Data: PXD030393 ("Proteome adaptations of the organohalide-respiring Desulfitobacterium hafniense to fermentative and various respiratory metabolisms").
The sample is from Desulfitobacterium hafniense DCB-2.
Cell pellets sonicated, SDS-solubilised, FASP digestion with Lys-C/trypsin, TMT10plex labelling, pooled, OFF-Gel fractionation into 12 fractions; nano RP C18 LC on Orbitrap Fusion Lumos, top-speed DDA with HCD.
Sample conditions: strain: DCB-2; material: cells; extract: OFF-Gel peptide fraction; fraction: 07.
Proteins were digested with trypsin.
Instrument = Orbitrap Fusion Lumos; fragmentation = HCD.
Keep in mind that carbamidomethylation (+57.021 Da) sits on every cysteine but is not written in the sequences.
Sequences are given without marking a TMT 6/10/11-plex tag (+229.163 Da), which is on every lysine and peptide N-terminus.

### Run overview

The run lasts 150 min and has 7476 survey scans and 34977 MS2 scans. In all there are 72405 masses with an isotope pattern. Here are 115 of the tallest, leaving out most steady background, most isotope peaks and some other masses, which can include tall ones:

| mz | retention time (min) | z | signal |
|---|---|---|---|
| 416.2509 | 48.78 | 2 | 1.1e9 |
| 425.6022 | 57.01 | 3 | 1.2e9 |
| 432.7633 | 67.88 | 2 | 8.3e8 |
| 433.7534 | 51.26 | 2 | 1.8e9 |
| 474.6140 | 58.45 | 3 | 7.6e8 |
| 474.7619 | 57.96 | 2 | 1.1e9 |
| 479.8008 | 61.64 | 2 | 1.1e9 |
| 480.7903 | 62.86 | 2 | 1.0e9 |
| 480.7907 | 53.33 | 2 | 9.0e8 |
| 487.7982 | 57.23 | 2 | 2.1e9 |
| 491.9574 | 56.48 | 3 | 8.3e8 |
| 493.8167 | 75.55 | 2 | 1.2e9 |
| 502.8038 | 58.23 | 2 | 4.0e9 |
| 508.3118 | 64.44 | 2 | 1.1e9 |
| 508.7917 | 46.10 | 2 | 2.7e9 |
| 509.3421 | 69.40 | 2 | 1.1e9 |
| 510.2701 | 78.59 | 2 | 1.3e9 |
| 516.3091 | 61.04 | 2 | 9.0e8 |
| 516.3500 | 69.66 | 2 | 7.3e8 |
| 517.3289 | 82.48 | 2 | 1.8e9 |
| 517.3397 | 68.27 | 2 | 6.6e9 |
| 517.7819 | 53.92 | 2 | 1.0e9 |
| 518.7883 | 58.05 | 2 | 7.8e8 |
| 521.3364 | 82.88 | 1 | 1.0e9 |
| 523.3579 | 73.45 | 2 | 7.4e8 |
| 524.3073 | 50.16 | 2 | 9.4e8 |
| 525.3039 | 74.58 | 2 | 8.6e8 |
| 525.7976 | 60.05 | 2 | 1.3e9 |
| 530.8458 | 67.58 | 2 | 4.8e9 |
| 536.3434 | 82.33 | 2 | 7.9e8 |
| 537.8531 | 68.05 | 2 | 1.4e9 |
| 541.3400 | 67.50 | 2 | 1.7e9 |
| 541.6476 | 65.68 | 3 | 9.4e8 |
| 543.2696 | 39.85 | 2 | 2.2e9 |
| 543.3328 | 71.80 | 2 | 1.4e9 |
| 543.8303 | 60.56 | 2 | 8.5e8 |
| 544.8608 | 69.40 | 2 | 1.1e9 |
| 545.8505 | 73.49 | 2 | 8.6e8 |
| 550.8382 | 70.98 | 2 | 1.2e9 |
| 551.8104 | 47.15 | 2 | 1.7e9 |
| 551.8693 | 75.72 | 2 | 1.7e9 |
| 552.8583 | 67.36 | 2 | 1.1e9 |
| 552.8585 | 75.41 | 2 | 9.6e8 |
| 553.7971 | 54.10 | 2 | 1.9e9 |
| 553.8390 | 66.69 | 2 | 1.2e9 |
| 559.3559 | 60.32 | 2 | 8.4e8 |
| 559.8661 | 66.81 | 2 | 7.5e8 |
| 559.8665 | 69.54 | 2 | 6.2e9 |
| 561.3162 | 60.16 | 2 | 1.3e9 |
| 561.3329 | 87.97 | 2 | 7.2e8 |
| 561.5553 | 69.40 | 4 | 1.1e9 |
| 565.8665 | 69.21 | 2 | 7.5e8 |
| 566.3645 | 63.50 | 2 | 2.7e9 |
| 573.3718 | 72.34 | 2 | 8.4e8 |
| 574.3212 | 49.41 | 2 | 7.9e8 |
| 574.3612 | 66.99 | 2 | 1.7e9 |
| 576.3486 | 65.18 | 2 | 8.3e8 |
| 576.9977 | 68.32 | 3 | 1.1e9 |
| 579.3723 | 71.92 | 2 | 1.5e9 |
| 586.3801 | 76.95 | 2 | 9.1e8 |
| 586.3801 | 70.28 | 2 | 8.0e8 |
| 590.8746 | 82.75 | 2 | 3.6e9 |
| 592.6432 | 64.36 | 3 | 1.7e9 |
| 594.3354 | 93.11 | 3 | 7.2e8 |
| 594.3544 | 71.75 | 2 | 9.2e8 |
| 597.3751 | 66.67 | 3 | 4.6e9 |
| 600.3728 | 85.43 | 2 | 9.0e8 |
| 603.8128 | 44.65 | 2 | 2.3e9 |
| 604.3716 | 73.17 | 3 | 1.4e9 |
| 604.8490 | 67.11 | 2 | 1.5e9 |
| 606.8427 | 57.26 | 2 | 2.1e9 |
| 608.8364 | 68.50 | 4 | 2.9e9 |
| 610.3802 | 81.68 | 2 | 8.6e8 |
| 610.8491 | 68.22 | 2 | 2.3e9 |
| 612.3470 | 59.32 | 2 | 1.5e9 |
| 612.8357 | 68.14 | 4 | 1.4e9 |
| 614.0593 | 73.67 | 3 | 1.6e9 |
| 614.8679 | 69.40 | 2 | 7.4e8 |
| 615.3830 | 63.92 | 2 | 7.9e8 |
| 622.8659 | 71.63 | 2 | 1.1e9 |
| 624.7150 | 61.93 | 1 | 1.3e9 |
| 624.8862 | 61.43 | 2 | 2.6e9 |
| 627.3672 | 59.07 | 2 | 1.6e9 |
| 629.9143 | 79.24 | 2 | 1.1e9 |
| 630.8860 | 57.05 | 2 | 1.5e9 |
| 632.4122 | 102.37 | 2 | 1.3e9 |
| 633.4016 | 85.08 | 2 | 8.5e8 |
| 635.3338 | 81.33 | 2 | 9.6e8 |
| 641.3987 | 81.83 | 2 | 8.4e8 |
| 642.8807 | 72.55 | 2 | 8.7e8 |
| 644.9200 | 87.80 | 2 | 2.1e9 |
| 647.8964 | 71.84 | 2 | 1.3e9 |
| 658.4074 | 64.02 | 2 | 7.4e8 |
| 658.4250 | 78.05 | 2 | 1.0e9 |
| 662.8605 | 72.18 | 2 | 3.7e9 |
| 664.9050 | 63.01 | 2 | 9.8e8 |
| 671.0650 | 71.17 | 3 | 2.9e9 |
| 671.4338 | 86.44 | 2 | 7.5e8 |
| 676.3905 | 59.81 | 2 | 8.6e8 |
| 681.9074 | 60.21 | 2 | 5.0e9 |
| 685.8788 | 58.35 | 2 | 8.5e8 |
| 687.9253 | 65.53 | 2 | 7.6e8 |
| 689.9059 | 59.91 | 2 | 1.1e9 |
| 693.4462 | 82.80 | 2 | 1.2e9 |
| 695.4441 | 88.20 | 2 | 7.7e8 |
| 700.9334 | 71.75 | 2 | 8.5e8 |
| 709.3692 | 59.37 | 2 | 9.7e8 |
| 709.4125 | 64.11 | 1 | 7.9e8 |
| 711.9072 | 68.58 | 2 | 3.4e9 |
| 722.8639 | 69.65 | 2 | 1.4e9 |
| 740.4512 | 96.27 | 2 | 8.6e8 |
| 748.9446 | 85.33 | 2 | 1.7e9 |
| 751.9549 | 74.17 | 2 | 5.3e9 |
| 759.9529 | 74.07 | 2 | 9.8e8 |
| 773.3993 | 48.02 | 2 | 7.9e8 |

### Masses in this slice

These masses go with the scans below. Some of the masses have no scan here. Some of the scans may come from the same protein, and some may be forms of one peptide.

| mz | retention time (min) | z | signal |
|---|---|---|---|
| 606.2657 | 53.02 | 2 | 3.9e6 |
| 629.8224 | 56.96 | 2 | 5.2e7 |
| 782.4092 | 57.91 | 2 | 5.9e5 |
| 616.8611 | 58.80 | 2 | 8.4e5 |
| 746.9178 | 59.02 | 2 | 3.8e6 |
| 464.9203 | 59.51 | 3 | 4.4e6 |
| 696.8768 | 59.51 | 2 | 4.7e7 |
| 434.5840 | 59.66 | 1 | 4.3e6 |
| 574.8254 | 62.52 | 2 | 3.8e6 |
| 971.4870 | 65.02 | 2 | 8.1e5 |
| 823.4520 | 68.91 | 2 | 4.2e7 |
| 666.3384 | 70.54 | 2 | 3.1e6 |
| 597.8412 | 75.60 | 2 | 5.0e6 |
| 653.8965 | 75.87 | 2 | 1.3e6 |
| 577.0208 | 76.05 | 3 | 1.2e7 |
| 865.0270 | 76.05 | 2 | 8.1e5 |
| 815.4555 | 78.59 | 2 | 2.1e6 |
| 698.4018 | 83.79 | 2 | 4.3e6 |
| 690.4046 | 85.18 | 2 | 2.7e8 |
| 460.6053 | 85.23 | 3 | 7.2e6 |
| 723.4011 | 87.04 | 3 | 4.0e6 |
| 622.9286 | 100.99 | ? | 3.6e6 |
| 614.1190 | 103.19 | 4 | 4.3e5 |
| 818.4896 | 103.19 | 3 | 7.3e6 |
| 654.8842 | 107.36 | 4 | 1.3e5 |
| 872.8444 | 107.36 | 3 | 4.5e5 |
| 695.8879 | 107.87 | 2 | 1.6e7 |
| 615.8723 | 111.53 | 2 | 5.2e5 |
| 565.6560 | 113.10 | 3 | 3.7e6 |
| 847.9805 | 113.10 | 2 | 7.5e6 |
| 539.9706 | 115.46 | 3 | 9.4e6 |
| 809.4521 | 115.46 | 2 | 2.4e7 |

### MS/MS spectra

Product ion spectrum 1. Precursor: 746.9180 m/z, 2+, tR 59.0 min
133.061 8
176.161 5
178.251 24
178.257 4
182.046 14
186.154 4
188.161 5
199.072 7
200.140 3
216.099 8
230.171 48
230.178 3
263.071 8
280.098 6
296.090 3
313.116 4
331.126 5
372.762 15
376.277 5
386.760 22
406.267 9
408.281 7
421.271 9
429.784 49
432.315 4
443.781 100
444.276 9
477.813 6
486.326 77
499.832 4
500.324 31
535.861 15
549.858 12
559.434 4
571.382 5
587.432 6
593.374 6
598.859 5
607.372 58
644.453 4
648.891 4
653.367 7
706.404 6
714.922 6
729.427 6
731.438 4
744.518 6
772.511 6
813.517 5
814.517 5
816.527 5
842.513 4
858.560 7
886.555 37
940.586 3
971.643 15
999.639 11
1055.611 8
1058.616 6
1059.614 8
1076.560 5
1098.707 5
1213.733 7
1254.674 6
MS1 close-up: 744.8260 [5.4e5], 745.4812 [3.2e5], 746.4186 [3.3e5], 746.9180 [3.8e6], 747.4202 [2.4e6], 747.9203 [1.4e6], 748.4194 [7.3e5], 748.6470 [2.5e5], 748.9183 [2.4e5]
Leading candidate: KGQNIVDM(ox)N (0.99)
Fragment ions: {"133.06": "y1", "280.10": "y2", "587.43": "b1", "644.45": "b2", "772.51": "b3", "886.56": "b4", "443.78": "b4^2", "999.64": "b5", "500.32": "b5^2", "1098.71": "b6", "549.86": "b6^2", "1213.73": "b7", "607.37": "b7^2", "216.10": "y2-CH4SO", "263.07": "y2-NH3", "331.13": "y3-CH4SO", "598.86": "b7-NH3^2", "559.43": "a1", "744.52": "a3", "858.56": "a4", "971.64": "a5", "714.92": "p-CH4SO^2", "230.17": "intact tag"}

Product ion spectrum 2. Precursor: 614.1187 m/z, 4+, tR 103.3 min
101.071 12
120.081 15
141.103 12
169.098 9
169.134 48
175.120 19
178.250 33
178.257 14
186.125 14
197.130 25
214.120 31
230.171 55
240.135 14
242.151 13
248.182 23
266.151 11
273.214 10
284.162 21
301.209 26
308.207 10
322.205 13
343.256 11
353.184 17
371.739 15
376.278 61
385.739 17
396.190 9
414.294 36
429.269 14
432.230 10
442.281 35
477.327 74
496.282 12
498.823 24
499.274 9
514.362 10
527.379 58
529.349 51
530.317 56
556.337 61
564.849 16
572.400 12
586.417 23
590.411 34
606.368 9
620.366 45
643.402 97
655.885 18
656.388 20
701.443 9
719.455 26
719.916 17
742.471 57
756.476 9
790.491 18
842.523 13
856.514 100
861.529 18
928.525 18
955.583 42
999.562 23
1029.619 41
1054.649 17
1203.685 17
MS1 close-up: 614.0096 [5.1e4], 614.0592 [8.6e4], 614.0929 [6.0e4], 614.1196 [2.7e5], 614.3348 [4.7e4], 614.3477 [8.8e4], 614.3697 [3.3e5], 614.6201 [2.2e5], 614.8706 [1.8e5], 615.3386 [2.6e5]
Leading candidate: AQTIVNVVPVSSPAAAELTK (0.99)
Fragment ions: {"376.28": "y1", "477.33": "y2", "590.41": "y3", "719.46": "y4", "790.49": "y5", "861.53": "y6", "1029.62": "y8", "1203.69": "y10", "301.21": "b1", "429.27": "b2", "530.32": "b3", "643.40": "b4", "742.47": "b5", "856.51": "b6", "955.58": "b7", "1054.65": "b8", "572.40": "y3-H2O", "701.44": "y4-H2O", "273.21": "a1", "141.10": "internal-PA-CO", "169.10": "internal-PA", "169.13": "internal-VP-CO", "186.13": "internal-VN-CO", "197.13": "internal-VP", "214.12": "internal-VN", "240.14": "internal-PAA", "266.15": "internal-PVS-H2O", "284.16": "internal-PVS", "101.07": "immonium Q", "230.17": "intact tag"}

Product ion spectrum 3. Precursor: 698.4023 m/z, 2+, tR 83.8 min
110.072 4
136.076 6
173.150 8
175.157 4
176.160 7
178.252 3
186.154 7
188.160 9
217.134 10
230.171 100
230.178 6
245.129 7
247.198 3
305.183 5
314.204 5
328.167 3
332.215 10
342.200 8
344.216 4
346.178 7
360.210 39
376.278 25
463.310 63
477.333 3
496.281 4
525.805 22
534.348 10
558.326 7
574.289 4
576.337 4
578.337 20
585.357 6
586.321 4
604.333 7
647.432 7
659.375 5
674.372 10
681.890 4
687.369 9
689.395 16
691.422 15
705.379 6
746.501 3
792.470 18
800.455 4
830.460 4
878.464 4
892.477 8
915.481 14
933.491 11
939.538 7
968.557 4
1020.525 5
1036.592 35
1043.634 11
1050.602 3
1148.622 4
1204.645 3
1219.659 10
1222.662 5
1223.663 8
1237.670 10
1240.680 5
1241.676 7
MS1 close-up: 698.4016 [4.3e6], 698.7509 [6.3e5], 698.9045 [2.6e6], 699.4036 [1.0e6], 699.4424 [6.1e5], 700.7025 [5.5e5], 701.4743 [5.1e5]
Leading candidate: none found

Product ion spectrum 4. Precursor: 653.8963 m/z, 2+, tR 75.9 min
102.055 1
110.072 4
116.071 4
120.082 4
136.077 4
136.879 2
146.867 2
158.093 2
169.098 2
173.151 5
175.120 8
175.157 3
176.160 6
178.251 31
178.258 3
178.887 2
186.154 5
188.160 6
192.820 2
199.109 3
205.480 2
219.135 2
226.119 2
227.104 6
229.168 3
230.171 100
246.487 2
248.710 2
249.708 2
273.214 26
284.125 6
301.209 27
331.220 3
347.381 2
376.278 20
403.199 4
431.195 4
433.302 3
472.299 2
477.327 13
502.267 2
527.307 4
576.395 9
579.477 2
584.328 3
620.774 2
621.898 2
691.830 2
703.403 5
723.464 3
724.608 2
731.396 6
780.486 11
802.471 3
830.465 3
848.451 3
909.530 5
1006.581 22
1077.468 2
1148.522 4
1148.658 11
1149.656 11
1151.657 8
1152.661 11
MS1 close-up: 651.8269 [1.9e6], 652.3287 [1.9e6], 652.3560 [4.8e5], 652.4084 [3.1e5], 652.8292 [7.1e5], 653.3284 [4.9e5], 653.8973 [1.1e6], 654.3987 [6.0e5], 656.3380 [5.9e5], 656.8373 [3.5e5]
Leading candidate: APEGFVTK (0.99)
Fragment ions: {"376.28": "y1", "477.33": "y2", "576.40": "y3", "723.46": "y4", "780.49": "y5", "909.53": "y6", "1006.58": "y7", "301.21": "b1", "527.31": "b3", "584.33": "b4", "731.40": "b5", "830.47": "b6", "273.21": "a1", "703.40": "a5", "802.47": "a6", "284.13": "internal-PEG", "431.20": "internal-PEGF", "102.06": "immonium E", "120.08": "immonium F", "230.17": "intact tag"}

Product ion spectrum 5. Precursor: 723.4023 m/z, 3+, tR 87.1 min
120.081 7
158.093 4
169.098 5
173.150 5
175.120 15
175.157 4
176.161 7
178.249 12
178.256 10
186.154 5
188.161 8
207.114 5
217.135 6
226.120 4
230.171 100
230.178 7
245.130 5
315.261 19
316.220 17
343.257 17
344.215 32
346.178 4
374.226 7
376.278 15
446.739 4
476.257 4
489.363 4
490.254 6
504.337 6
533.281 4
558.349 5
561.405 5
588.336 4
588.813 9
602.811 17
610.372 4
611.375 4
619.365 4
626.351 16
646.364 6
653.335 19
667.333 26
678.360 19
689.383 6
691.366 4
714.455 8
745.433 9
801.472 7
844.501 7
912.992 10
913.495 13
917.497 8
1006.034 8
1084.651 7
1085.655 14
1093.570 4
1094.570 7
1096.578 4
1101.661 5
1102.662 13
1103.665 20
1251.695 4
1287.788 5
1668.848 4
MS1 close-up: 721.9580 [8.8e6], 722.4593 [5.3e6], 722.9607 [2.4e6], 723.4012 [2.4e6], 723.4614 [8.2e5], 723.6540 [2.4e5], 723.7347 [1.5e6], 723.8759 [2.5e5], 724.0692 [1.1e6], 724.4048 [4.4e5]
Leading candidate: NPFTLDSKEPTASFR (0.90)
Fragment ions: {"175.12": "y1", "678.36": "y6", "1251.70": "y9", "626.35": "y9^2", "912.99": "y14^2", "344.22": "b1", "588.34": "b3", "689.38": "b4", "917.50": "b6", "158.09": "y1-NH3", "316.22": "a1", "346.18": "internal-PFT", "120.08": "immonium F", "230.17": "intact tag", "913.50": "y14^2 isotope"}

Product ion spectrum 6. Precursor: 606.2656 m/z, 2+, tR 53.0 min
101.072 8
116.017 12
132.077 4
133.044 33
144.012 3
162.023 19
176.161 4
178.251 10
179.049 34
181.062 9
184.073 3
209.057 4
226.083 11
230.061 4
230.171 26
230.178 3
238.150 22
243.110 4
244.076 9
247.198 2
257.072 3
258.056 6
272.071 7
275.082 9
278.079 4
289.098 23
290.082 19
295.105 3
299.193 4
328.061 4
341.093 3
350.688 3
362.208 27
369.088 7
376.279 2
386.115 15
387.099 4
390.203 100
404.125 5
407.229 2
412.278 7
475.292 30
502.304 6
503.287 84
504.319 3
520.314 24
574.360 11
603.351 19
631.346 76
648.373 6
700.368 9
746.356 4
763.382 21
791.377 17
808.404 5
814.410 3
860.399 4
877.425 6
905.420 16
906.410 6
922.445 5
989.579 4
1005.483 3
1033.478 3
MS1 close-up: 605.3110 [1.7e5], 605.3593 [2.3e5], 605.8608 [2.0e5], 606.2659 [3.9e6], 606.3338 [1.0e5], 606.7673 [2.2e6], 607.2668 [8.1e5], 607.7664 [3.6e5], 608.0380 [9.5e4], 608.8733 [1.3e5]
Leading candidate: CIQCNQC (0.98)
Fragment ions: {"179.05": "y1", "390.20": "b1", "503.29": "b2", "631.35": "b3", "791.38": "b4", "905.42": "b5", "1033.48": "b6", "289.10": "y2-H2O", "290.08": "y2-NH3", "404.13": "y3-NH3", "362.21": "a1", "475.29": "a2", "603.35": "a3", "763.38": "a4", "877.43": "a5", "1005.48": "a6", "243.11": "internal-NQ", "275.08": "internal-CN", "101.07": "immonium Q", "133.04": "immonium C(cam)", "230.17": "intact tag"}

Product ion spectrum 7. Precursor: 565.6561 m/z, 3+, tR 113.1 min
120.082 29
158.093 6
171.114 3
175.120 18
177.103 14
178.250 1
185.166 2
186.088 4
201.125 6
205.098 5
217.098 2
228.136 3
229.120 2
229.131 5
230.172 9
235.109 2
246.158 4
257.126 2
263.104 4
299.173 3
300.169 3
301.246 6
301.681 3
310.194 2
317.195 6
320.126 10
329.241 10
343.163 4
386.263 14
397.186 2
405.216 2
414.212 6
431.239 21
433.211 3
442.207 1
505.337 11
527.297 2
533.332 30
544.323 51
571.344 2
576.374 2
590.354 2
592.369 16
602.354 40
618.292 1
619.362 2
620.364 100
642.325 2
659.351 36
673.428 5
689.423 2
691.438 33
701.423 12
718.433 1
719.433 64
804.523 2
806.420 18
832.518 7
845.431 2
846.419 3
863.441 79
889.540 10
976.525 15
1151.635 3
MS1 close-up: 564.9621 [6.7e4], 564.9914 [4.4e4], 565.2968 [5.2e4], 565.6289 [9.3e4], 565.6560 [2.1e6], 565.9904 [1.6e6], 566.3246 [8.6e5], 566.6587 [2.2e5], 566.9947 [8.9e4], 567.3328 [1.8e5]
Leading candidate: VGFSVIGFDINAAR (0.99)
Fragment ions: {"175.12": "y1", "246.16": "y2", "317.20": "y3", "431.24": "y4", "544.32": "y5", "659.35": "y6", "806.42": "y7", "863.44": "y8", "976.53": "y9", "329.24": "b1", "386.26": "b2", "533.33": "b3", "620.36": "b4", "719.43": "b5", "832.52": "b6", "889.54": "b7", "1151.64": "b9", "158.09": "y1-NH3", "229.13": "y2-NH3", "300.17": "y3-NH3", "414.21": "y4-NH3", "527.30": "y5-NH3", "642.33": "y6-NH3", "845.43": "y8-H2O", "846.42": "y8-NH3", "602.35": "b4-H2O", "701.42": "b5-H2O", "301.25": "a1", "505.34": "a3", "592.37": "a4", "691.44": "a5", "804.52": "a6", "171.11": "internal-IG", "177.10": "internal-GF-CO", "186.09": "internal-NA", "201.13": "internal-DI-CO", "205.10": "internal-GF", "217.10": "internal-FS-H2O", "228.14": "internal-IN", "229.12": "internal-DI", "235.11": "internal-FS", "257.13": "internal-NAA", "263.10": "internal-FD", "299.17": "internal-INA", "320.13": "internal-GFD", "343.16": "internal-DIN", "433.21": "internal-IGFD", "120.08": "immonium F", "230.17": "intact tag"}

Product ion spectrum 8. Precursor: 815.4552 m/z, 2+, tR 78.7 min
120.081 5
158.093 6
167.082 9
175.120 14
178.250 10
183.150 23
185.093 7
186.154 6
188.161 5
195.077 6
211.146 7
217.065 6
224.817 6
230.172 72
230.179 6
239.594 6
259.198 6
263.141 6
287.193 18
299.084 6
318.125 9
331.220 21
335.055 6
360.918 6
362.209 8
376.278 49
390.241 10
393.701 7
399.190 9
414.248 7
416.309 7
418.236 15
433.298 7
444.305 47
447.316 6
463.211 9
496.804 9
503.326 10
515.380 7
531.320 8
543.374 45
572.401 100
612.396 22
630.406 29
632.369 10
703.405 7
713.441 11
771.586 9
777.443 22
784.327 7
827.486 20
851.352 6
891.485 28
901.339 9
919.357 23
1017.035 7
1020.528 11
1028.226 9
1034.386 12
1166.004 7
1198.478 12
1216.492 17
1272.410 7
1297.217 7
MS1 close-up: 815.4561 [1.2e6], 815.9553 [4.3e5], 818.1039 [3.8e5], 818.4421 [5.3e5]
Leading candidate: GMITATTDYAK (0.99)
Fragment ions: {"376.28": "y1", "447.32": "y2", "287.19": "b1", "418.24": "b2", "531.32": "b3", "632.37": "b4", "703.41": "b5", "1020.53": "b8", "259.20": "a1", "390.24": "a2", "503.33": "a3", "230.17": "intact tag"}

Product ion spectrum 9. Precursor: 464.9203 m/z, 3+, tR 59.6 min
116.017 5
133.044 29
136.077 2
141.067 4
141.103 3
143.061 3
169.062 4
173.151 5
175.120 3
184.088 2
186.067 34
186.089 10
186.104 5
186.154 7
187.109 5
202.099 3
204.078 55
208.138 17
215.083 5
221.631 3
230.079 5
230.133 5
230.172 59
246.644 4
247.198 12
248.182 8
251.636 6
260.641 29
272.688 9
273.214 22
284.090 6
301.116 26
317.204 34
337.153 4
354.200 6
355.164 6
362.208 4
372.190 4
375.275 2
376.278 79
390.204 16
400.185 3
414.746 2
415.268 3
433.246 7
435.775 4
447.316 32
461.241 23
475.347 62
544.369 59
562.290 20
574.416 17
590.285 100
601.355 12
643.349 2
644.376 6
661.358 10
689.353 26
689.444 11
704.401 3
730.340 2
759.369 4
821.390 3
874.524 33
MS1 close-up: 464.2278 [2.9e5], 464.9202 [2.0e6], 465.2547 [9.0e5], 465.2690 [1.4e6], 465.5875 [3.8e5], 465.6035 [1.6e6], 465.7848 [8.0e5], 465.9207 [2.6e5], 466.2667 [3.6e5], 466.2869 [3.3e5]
Leading candidate: CAEVCPAK (0.99)
Fragment ions: {"376.28": "y1", "447.32": "y2", "544.37": "y3", "272.69": "y3^2", "704.40": "y4", "390.20": "b1", "461.24": "b2", "590.29": "b3", "689.35": "b4", "362.21": "a1", "433.25": "a2", "562.29": "a3", "661.36": "a4", "133.04": "immonium C(cam)", "230.17": "intact tag"}

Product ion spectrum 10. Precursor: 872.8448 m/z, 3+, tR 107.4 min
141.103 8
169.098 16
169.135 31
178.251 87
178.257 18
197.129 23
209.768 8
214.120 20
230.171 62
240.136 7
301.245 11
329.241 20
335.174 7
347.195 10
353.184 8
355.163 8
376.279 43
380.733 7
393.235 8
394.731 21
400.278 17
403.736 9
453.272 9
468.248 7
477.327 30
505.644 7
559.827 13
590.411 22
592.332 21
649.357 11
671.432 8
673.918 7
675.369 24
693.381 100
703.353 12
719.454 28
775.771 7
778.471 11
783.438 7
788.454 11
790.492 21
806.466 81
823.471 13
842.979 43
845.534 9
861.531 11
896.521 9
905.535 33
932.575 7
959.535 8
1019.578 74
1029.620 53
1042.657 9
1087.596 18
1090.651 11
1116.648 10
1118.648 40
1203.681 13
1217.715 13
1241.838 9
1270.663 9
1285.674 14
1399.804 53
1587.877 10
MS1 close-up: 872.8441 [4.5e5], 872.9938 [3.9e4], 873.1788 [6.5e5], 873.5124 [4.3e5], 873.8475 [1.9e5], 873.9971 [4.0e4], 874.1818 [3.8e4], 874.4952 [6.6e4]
Against scan 2, this peptide measures about 163.07 Da heavier. The peaks in common include that scan's y1, y2, y3, y4, y5, y6, y8 and y10. Moved by the same mass: scan 2's b2 to 592.33 (b3 here), b3 to 693.38 (b4 here), b4 to 806.47 (b5 here), b5 to 905.54 (b6 here), b6 to 1019.58 (b7 here).
Leading candidate: YAQTIVNVVPVSSPAAAELTK (0.99)
Fragment ions: {"376.28": "y1", "477.33": "y2", "590.41": "y3", "719.45": "y4", "790.49": "y5", "861.53": "y6", "932.58": "y7", "1029.62": "y8", "1116.65": "y9", "1203.68": "y10", "1399.80": "y12", "393.24": "b1", "592.33": "b3", "693.38": "b4", "806.47": "b5", "905.54": "b6", "1019.58": "b7", "1118.65": "b8", "1217.72": "b9", "675.37": "b4-H2O", "788.45": "b5-H2O", "778.47": "a5", "1090.65": "a8", "141.10": "internal-PA-CO", "169.10": "internal-PA", "169.14": "internal-VP-CO", "197.13": "internal-VP", "214.12": "internal-VN", "240.14": "internal-PAA", "468.25": "internal-PVSSP", "230.17": "intact tag"}

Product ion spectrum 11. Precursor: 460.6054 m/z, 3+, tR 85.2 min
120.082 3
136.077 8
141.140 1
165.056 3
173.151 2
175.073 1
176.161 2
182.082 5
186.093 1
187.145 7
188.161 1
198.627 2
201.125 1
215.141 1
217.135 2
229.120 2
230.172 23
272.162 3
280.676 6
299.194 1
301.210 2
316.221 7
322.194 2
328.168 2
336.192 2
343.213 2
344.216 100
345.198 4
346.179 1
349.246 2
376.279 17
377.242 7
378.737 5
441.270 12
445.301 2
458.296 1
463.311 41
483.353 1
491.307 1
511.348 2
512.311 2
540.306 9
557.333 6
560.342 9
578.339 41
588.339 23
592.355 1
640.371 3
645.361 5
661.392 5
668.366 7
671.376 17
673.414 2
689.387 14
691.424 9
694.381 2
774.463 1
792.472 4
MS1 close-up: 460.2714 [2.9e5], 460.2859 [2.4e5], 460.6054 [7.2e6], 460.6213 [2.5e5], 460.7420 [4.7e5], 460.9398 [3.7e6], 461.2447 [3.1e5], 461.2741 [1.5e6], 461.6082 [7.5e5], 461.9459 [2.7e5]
Relative to scan 5, this peptide measures about 788.39 Da lighter. Recurring here: scan 5's b1, b3 and b4. Moved by the same mass: that scan's y9 to 463.31 (y2 here).
Leading candidate: NPFTLDSK (0.99)
Fragment ions: {"376.28": "y1", "463.31": "y2", "578.34": "y3", "691.42": "y4", "792.47": "y5", "344.22": "b1", "441.27": "b2", "588.34": "b3", "689.39": "b4", "445.30": "y2-H2O", "673.41": "y4-H2O", "774.46": "y5-H2O", "671.38": "b4-H2O", "316.22": "a1", "560.34": "a3", "661.39": "a4", "187.15": "internal-TL-CO", "201.13": "internal-LD-CO", "215.14": "internal-TL", "229.12": "internal-LD", "328.17": "internal-PFT-H2O", "346.18": "internal-PFT", "120.08": "immonium F", "230.17": "intact tag"}

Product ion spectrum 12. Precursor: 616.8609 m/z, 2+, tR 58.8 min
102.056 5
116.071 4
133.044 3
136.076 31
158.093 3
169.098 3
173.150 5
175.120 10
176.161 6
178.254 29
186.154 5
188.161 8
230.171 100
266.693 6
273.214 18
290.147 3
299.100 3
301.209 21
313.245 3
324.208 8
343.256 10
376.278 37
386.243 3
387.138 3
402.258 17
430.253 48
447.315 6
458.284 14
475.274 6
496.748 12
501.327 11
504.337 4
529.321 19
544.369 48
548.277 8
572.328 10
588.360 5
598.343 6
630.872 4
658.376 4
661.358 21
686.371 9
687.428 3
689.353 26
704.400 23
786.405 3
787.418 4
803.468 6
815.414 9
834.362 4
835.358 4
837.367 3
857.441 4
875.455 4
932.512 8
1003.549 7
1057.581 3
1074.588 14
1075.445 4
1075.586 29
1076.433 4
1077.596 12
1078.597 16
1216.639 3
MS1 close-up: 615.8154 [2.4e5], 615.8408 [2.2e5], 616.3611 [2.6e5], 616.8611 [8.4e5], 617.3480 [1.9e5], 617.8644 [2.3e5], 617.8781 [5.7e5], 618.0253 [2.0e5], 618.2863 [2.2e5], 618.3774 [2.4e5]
Relative to scan 9, the neutral mass is about 160.03 Da lighter. Recurring here: that scan's y1, y2, y3 and y4. Moved by the same mass: scan 9's b2 to 301.21 (b1 here), b3 to 430.25 (b2 here), b4 to 529.32 (b3 here).
Leading candidate: AEVCPAK (0.99)
Fragment ions: {"376.28": "y1", "447.32": "y2", "544.37": "y3", "704.40": "y4", "803.47": "y5", "932.51": "y6", "301.21": "b1", "430.25": "b2", "529.32": "b3", "689.35": "b4", "786.41": "b5", "857.44": "b6", "273.21": "a1", "402.26": "a2", "501.33": "a3", "661.36": "a4", "102.06": "immonium E", "133.04": "immonium C(cam)", "230.17": "intact tag"}

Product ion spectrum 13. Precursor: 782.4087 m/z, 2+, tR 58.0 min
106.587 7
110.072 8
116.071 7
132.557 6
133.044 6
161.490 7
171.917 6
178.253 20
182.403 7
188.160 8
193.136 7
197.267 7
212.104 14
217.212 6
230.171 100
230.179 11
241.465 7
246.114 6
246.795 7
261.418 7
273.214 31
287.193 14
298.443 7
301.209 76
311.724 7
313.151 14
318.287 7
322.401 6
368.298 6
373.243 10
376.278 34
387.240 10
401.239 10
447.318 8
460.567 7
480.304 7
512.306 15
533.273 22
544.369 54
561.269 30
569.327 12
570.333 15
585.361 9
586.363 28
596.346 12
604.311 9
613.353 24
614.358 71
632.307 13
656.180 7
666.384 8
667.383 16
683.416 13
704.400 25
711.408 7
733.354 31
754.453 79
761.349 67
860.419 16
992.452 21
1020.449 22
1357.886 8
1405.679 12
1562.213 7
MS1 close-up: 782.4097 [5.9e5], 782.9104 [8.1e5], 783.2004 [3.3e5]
Relative to scan 9, the neutral mass is about 171.06 Da heavier. Shared peaks include that scan's y1, y2, y3 and y4. Moved by the same mass: that scan's b1 to 561.27 (b3 here), b2 to 632.31 (b4 here), b3 to 761.35 (b5 here), b4 to 860.42 (b6 here).
Leading candidate: GNCAEVCPAK (0.99)
Fragment ions: {"376.28": "y1", "447.32": "y2", "544.37": "y3", "704.40": "y4", "287.19": "b1", "401.24": "b2", "561.27": "b3", "632.31": "b4", "761.35": "b5", "860.42": "b6", "1020.45": "b7", "373.24": "a2", "533.27": "a3", "604.31": "a4", "733.35": "a5", "992.45": "a7", "133.04": "immonium C(cam)", "230.17": "intact tag"}

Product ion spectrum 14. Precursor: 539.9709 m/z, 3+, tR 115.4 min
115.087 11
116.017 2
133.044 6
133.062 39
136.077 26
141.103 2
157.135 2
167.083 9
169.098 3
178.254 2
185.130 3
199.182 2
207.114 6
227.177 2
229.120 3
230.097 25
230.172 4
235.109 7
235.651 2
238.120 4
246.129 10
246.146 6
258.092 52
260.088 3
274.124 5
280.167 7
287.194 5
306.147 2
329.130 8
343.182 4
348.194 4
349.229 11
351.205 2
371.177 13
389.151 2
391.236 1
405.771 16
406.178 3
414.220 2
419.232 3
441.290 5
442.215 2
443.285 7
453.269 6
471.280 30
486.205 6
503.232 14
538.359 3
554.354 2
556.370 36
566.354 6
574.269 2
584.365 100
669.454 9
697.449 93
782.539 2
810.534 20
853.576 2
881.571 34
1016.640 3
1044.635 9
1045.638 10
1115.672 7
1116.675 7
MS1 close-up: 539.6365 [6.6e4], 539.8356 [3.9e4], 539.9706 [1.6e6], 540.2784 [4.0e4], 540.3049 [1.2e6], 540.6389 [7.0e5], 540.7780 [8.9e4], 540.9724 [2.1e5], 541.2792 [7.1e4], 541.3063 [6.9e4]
Leading candidate: GPSIIIAYAPCIN (0.99)
Fragment ions: {"133.06": "y1", "246.15": "y2", "406.18": "y3", "503.23": "y4", "574.27": "y5", "287.19": "b1", "471.28": "b3", "584.37": "b4", "697.45": "b5", "810.53": "b6", "881.57": "b7", "1044.64": "b8", "1115.67": "b9", "229.12": "y2-NH3", "389.15": "y3-NH3", "486.21": "y4-NH3", "453.27": "b3-H2O", "566.35": "b4-H2O", "443.29": "a3", "556.37": "a4", "669.45": "a5", "782.54": "a6", "853.58": "a7", "1016.64": "a8", "141.10": "internal-AP-CO", "157.14": "internal-IA-CO", "169.10": "internal-AP", "185.13": "internal-IA", "199.18": "internal-II-CO", "207.11": "internal-AY-CO", "227.18": "internal-II", "230.10": "internal-PC-CO", "235.11": "internal-AY", "246.13": "internal-CI-CO", "258.09": "internal-PC", "274.12": "internal-CI", "306.15": "internal-AYA", "329.13": "internal-APC", "348.19": "internal-IAY", "371.18": "internal-PCI", "419.23": "internal-IAYA", "442.22": "internal-APCI", "133.04": "immonium C(cam)", "136.08": "immonium Y", "230.17": "intact tag", "1045.64": "b8 isotope", "1116.68": "b9 isotope"}

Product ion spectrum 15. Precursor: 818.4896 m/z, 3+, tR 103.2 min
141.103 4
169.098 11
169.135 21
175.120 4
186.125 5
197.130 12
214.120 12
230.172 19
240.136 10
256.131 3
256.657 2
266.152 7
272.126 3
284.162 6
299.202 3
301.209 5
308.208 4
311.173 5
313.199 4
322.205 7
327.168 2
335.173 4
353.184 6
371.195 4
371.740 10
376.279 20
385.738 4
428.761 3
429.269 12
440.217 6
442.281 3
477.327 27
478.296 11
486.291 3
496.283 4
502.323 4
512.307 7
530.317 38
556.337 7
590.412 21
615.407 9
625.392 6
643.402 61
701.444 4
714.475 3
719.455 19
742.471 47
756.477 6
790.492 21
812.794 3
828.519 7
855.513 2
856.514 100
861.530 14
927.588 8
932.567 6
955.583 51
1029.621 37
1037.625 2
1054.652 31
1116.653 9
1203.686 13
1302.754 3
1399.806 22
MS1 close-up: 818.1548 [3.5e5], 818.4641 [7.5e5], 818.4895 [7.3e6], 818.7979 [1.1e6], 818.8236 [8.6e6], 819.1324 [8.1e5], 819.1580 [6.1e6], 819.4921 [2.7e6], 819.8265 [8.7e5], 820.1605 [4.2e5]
Same neutral mass as scan 2, at another charge and at about the same time. The peaks in common include that scan's y1, y2, y3, y4, y5, y6, y8 and y10.
Leading candidate: AQTIVNVVPVSSPAAAELTK (0.99)
Fragment ions: {"376.28": "y1", "477.33": "y2", "590.41": "y3", "719.46": "y4", "790.49": "y5", "861.53": "y6", "932.57": "y7", "1029.62": "y8", "1116.65": "y9", "1203.69": "y10", "1302.75": "y11", "1399.81": "y12", "301.21": "b1", "429.27": "b2", "530.32": "b3", "643.40": "b4", "742.47": "b5", "856.51": "b6", "955.58": "b7", "1054.65": "b8", "701.44": "y4-H2O", "512.31": "b3-H2O", "625.39": "b4-H2O", "1037.63": "b8-NH3", "502.32": "a3", "615.41": "a4", "714.48": "a5", "828.52": "a6", "927.59": "a7", "141.10": "internal-PA-CO", "169.10": "internal-PA", "169.14": "internal-VP-CO", "186.13": "internal-VN-CO", "197.13": "internal-VP", "214.12": "internal-VN", "240.14": "internal-PAA", "256.13": "internal-SPA", "266.15": "internal-PVS-H2O", "272.13": "internal-SSP", "284.16": "internal-PVS", "311.17": "internal-PAAA", "327.17": "internal-SPAA", "371.20": "internal-PVSS", "440.22": "internal-PAAAE", "230.17": "intact tag"}

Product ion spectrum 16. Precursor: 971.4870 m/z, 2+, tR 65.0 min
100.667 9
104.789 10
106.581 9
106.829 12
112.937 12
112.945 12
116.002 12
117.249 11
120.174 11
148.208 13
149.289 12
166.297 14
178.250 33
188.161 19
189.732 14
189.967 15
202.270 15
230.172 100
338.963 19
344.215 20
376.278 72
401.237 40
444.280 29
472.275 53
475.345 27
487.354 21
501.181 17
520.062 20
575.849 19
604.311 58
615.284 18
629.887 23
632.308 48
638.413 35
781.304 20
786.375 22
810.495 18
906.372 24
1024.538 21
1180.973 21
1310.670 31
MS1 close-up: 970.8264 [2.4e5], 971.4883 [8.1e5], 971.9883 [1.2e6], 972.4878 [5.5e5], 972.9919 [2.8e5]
Leading candidate: NGACPGCGETAYVK (0.99)
Fragment ions: {"376.28": "y1", "475.35": "y2", "638.41": "y3", "810.50": "y5", "1310.67": "y10", "344.22": "b1", "401.24": "b2", "472.28": "b3", "632.31": "b4", "786.38": "b6", "615.28": "b4-NH3", "444.28": "a3", "604.31": "a4", "501.18": "internal-PGCGE", "230.17": "intact tag"}

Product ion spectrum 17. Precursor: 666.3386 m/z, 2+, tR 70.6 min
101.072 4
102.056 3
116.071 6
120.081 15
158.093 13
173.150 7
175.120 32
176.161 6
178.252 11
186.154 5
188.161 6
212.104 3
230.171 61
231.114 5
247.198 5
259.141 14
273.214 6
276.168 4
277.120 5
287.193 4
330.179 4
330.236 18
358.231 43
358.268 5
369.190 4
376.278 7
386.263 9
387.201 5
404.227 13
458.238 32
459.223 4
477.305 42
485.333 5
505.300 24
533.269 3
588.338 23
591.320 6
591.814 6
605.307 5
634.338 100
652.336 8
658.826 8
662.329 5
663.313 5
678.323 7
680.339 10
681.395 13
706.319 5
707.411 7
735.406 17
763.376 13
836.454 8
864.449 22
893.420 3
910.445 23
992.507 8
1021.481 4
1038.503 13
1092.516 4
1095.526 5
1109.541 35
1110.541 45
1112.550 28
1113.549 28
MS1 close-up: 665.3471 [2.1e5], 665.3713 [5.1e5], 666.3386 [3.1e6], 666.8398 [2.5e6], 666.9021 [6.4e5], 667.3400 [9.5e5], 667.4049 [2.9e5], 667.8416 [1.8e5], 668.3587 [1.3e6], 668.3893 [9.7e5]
Leading candidate: QFM(ox)FEQTR (0.99)
Fragment ions: {"175.12": "y1", "276.17": "y2", "404.23": "y3", "533.27": "y4", "680.34": "y5", "358.23": "b1", "505.30": "b2", "652.34": "b3", "158.09": "y1-NH3", "259.14": "y2-NH3", "387.20": "y3-NH3", "662.33": "y5-H2O", "663.31": "y5-NH3", "763.38": "y6-CH4SO", "588.34": "b3-CH4SO", "735.41": "b4-CH4SO", "864.45": "b5-CH4SO", "910.45": "b5-H2O", "992.51": "b6-CH4SO", "1038.50": "b6-H2O", "330.24": "a1", "477.31": "a2", "634.34": "p-CH4SO^2", "101.07": "immonium Q", "102.06": "immonium E", "120.08": "immonium F", "230.17": "intact tag"}

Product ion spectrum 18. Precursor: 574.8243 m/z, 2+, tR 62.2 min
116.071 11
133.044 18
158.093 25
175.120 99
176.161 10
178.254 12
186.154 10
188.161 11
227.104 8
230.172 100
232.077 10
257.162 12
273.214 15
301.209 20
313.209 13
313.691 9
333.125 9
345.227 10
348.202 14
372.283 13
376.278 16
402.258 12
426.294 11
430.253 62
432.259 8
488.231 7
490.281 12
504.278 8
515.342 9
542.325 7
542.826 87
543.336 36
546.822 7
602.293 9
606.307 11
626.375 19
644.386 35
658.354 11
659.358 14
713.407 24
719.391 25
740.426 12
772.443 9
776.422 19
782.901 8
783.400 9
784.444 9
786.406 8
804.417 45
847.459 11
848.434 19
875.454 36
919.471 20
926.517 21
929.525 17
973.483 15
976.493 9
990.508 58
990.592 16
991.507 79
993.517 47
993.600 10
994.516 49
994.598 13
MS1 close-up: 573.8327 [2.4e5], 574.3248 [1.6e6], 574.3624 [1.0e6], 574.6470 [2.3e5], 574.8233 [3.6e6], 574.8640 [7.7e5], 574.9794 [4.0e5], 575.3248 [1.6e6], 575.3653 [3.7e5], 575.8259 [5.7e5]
Leading candidate: AEITCAVR (0.99)
Fragment ions: {"175.12": "y1", "345.23": "y3", "606.31": "y5", "719.39": "y6", "848.43": "y7", "301.21": "b1", "430.25": "b2", "543.34": "b3", "644.39": "b4", "804.42": "b5", "875.45": "b6", "158.09": "y1-NH3", "257.16": "y2-NH3", "488.23": "y4-NH3", "626.38": "b4-H2O", "786.41": "b5-H2O", "273.21": "a1", "402.26": "a2", "515.34": "a3", "776.42": "a5", "847.46": "a6", "333.13": "internal-TCA", "133.04": "immonium C(cam)", "230.17": "intact tag"}

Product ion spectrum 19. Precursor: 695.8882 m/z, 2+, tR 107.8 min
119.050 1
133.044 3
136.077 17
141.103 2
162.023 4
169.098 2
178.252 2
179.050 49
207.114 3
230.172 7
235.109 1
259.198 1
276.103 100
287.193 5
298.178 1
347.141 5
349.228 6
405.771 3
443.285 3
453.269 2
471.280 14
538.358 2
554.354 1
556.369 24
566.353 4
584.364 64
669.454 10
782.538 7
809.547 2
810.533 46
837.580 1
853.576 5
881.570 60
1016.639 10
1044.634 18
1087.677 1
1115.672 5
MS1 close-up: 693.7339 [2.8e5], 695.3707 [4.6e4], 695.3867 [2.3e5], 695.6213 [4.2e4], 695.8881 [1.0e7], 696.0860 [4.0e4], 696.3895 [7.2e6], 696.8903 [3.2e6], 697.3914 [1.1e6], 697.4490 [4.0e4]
Against scan 14, this peptide measures about 227.13 Da lighter. Shared peaks include that scan's b1, b3, b4, b6, b7, b8 and b9. Moved by the same mass: that scan's y3 to 179.05 (y1 here), y4 to 276.10 (y2 here), y5 to 347.14 (y3 here).
Leading candidate: GPSIIIAYAPC (0.99)
Fragment ions: {"179.05": "y1", "276.10": "y2", "347.14": "y3", "287.19": "b1", "471.28": "b3", "584.36": "b4", "810.53": "b6", "881.57": "b7", "1044.63": "b8", "1115.67": "b9", "453.27": "b3-H2O", "566.35": "b4-H2O", "259.20": "a1", "443.29": "a3", "556.37": "a4", "782.54": "a6", "853.58": "a7", "1016.64": "a8", "1087.68": "a9", "141.10": "internal-AP-CO", "169.10": "internal-AP", "207.11": "internal-AY-CO", "235.11": "internal-AY", "298.18": "internal-PSI", "133.04": "immonium C(cam)", "136.08": "immonium Y", "230.17": "intact tag"}

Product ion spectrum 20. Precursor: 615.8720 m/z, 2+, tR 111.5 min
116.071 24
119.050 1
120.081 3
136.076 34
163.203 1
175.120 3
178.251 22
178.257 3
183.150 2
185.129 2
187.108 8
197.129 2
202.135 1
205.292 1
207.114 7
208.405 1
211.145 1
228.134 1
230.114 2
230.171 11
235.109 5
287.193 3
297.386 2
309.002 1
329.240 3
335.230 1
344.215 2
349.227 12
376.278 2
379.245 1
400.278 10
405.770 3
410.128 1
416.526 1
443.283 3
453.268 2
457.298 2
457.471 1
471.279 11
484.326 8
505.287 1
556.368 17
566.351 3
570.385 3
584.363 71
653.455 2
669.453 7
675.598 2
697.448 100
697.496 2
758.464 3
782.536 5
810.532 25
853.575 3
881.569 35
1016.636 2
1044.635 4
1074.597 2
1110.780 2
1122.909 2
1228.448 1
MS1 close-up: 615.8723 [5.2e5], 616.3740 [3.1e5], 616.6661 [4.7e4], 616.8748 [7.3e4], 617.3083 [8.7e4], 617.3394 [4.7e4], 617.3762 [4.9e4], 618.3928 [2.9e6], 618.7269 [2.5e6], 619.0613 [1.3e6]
Relative to scan 19, this peptide measures about 160.03 Da lighter. The peaks in common include that scan's b1, b3, b4, b6, b7 and b8. Moved by the same mass: that scan's y2 to 116.07 (y1 here), y3 to 187.11 (y2 here).
Leading candidate: GPSIIIAYAP (0.99)
Fragment ions: {"116.07": "y1", "187.11": "y2", "287.19": "b1", "471.28": "b3", "584.36": "b4", "697.45": "b5", "810.53": "b6", "881.57": "b7", "1044.64": "b8", "453.27": "b3-H2O", "566.35": "b4-H2O", "443.28": "a3", "556.37": "a4", "669.45": "a5", "782.54": "a6", "853.58": "a7", "1016.64": "a8", "185.13": "internal-IA", "207.11": "internal-AY-CO", "235.11": "internal-AY", "136.08": "immonium Y", "230.17": "intact tag"}

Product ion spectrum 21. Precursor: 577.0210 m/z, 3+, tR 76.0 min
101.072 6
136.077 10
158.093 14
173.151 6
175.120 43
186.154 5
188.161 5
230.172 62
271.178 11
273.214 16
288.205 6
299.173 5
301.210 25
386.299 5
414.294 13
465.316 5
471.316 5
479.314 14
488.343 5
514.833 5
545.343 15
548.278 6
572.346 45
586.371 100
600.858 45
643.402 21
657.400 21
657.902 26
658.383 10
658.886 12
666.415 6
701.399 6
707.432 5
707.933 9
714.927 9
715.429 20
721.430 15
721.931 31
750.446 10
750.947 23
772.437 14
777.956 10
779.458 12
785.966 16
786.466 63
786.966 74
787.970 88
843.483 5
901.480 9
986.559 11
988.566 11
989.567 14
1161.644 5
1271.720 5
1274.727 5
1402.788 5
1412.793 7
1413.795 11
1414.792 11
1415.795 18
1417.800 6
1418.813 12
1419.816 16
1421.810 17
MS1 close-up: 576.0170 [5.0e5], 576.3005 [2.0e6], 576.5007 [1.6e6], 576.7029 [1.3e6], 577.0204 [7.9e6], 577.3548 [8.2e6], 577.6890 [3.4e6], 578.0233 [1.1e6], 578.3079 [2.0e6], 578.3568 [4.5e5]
Leading candidate: ALGKEADGLQLR (0.99)
Fragment ions: {"175.12": "y1", "288.21": "y2", "586.37": "y5", "701.40": "y6", "772.44": "y7", "901.48": "y8", "658.38": "y10^2", "714.93": "y11^2", "301.21": "b1", "414.29": "b2", "471.32": "b3", "479.31": "b5^2", "514.83": "b6^2", "572.35": "b7^2", "600.86": "b8^2", "657.40": "b9^2", "721.43": "b10^2", "158.09": "y1-NH3", "271.18": "y2-NH3", "273.21": "a1", "386.30": "a2", "299.17": "internal-GLQ", "101.07": "immonium Q", "230.17": "intact tag", "657.90": "b9^2 isotope", "658.89": "y10^2 isotope"}

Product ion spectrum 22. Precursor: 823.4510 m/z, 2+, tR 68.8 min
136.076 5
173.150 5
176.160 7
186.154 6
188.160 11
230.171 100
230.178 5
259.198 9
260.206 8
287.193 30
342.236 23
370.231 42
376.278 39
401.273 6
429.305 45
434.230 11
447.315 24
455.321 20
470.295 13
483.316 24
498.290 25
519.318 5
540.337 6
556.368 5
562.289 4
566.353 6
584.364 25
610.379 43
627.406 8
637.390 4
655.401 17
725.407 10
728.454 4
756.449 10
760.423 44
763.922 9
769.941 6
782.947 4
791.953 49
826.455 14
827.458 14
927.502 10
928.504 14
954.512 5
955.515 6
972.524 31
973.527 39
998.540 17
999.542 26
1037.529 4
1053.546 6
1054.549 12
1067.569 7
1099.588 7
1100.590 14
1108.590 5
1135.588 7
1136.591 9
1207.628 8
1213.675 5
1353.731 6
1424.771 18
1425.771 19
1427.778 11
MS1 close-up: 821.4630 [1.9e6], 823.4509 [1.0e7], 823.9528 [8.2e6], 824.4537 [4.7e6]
Relative to scan 8, the neutral mass is about 15.99 Da heavier. The peaks in common include scan 8's b1, y1 and y2. Moved by the same mass: scan 8's b2 to 434.23.
Leading candidate: GM(ox)ITATTDYAK (0.99)
Fragment ions: {"376.28": "y1", "447.32": "y2", "610.38": "y3", "725.41": "y4", "826.46": "y5", "927.50": "y6", "998.54": "y7", "1099.59": "y8", "287.19": "b1", "434.23": "b2", "429.31": "y2-H2O", "370.23": "b2-CH4SO", "483.32": "b3-CH4SO", "584.36": "b4-CH4SO", "655.40": "b5-CH4SO", "756.45": "b6-CH4SO", "972.52": "b8-CH4SO", "1135.59": "b9-CH4SO", "259.20": "a1", "519.32": "a3", "136.08": "immonium Y", "230.17": "intact tag", "827.46": "y5 isotope", "1136.59": "b9-CH4SO isotope"}

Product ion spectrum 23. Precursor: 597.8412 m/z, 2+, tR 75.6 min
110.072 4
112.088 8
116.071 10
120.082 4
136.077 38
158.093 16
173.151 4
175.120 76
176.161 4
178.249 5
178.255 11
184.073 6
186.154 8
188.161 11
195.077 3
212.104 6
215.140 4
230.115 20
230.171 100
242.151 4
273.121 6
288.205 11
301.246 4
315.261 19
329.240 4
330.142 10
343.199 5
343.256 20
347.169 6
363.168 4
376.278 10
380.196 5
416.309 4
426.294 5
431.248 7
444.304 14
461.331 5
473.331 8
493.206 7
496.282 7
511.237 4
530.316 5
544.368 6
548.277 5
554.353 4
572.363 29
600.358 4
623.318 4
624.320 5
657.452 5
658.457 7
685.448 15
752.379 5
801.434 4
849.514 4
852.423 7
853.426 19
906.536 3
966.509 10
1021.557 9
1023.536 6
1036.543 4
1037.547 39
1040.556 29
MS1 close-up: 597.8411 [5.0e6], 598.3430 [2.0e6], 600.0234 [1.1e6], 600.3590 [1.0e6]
Leading candidate: LTQLYGDR (0.70); else ITQLYGDR (0.30)
The sequence fits with Ile and with Leu.
Fragment ions, assuming the first: {"175.12": "y1", "347.17": "y3", "623.32": "y5", "852.42": "y7", "343.26": "b1", "444.30": "b2", "572.36": "b3", "685.45": "b4", "158.09": "y1-NH3", "273.12": "y2-NH3", "330.14": "y3-NH3", "493.21": "y4-NH3", "426.29": "b2-H2O", "554.35": "b3-H2O", "315.26": "a1", "416.31": "a2", "544.37": "a3", "657.45": "a4", "343.20": "internal-TQL", "112.09": "immonium R-NH3", "136.08": "immonium Y", "230.17": "intact tag"}

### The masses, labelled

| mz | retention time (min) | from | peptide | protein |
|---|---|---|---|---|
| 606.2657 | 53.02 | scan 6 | CIQCNQC | Pyruvate:ferredoxin oxidoreductase (B8FY18) |
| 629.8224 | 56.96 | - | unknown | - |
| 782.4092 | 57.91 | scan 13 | GNCAEVCPAK | Pyruvate:ferredoxin oxidoreductase (B8FY18) |
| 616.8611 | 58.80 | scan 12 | AEVCPAK | Pyruvate:ferredoxin oxidoreductase (B8FY18) |
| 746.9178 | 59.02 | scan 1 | KGQNIVDM(ox)N | Pyruvate:ferredoxin oxidoreductase (B8FY18) |
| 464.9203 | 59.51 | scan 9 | CAEVCPAK | Pyruvate:ferredoxin oxidoreductase (B8FY18) |
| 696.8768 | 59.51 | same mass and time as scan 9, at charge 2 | CAEVCPAK | Pyruvate:ferredoxin oxidoreductase (B8FY18) |
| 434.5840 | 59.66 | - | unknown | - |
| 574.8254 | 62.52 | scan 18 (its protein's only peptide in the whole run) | AEITCAVR | Isoprenyl transferase (B8FRG1) (rests on one peptide) |
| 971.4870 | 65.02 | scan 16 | NGACPGCGETAYVK | Pyruvate:ferredoxin oxidoreductase (B8FY18) |
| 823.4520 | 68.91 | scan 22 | GM(ox)ITATTDYAK | Nucleotide sugar dehydrogenase (B8FWK7) |
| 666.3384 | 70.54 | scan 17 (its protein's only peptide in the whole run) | QFM(ox)FEQTR | fliP (rests on one peptide) |
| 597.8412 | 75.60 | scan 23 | LTQLYGDR (I or L uncertain) | Pyruvate:ferredoxin oxidoreductase (B8FY18) |
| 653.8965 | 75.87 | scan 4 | APEGFVTK | Pyruvate:ferredoxin oxidoreductase (B8FY18) |
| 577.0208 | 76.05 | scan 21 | ALGKEADGLQLR | Pyruvate:ferredoxin oxidoreductase (B8FY18) |
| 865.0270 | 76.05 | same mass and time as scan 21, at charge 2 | ALGKEADGLQLR | Pyruvate:ferredoxin oxidoreductase (B8FY18) |
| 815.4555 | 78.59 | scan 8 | GMITATTDYAK | Nucleotide sugar dehydrogenase (B8FWK7) |
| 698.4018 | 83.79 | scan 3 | unknown | - |
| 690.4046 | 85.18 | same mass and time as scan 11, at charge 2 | NPFTLDSK | Pyruvate:ferredoxin oxidoreductase (B8FY18) |
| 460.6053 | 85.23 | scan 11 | NPFTLDSK | Pyruvate:ferredoxin oxidoreductase (B8FY18) |
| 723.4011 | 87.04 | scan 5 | NPFTLDSKEPTASFR | Pyruvate:ferredoxin oxidoreductase (B8FY18) |
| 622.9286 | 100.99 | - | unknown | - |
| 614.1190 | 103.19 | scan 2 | AQTIVNVVPVSSPAAAELTK | Nucleotide sugar dehydrogenase (B8FWK7) |
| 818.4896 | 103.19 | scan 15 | AQTIVNVVPVSSPAAAELTK | Nucleotide sugar dehydrogenase (B8FWK7) |
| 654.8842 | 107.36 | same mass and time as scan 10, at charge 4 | YAQTIVNVVPVSSPAAAELTK | Nucleotide sugar dehydrogenase (B8FWK7) |
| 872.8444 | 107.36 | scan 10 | YAQTIVNVVPVSSPAAAELTK | Nucleotide sugar dehydrogenase (B8FWK7) |
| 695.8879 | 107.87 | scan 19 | GPSIIIAYAPC | Pyruvate:ferredoxin oxidoreductase (B8FY18) |
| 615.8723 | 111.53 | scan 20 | GPSIIIAYAP | Pyruvate:ferredoxin oxidoreductase (B8FY18) |
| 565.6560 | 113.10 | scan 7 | VGFSVIGFDINAAR | Nucleotide sugar dehydrogenase (B8FWK7) |
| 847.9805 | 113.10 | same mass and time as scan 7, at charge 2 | VGFSVIGFDINAAR | Nucleotide sugar dehydrogenase (B8FWK7) |
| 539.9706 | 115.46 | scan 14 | GPSIIIAYAPCIN | Pyruvate:ferredoxin oxidoreductase (B8FY18) |
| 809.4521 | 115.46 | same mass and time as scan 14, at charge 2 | GPSIIIAYAPCIN | Pyruvate:ferredoxin oxidoreductase (B8FY18) |

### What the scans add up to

- Scans 1, 4, 5, 6, 9, 11, 12, 13, 14, 16, 19, 20, 21 and 23: 14 peptides of Pyruvate:ferredoxin oxidoreductase (Dhaf_0054, B8FY18). These scans cover residues 591-599, 691-697, 719-726, 728-739, 751-760, 811-824, 826-833, 1065-1077 and 1115-1129 of its 1176 residues.
- Scans 2, 7, 8, 10, 15 and 22: 4 peptides of Nucleotide sugar dehydrogenase (Dhaf_4504, B8FWK7). These scans cover residues 48-61, 87-97 and 210-230 of its 451 residues.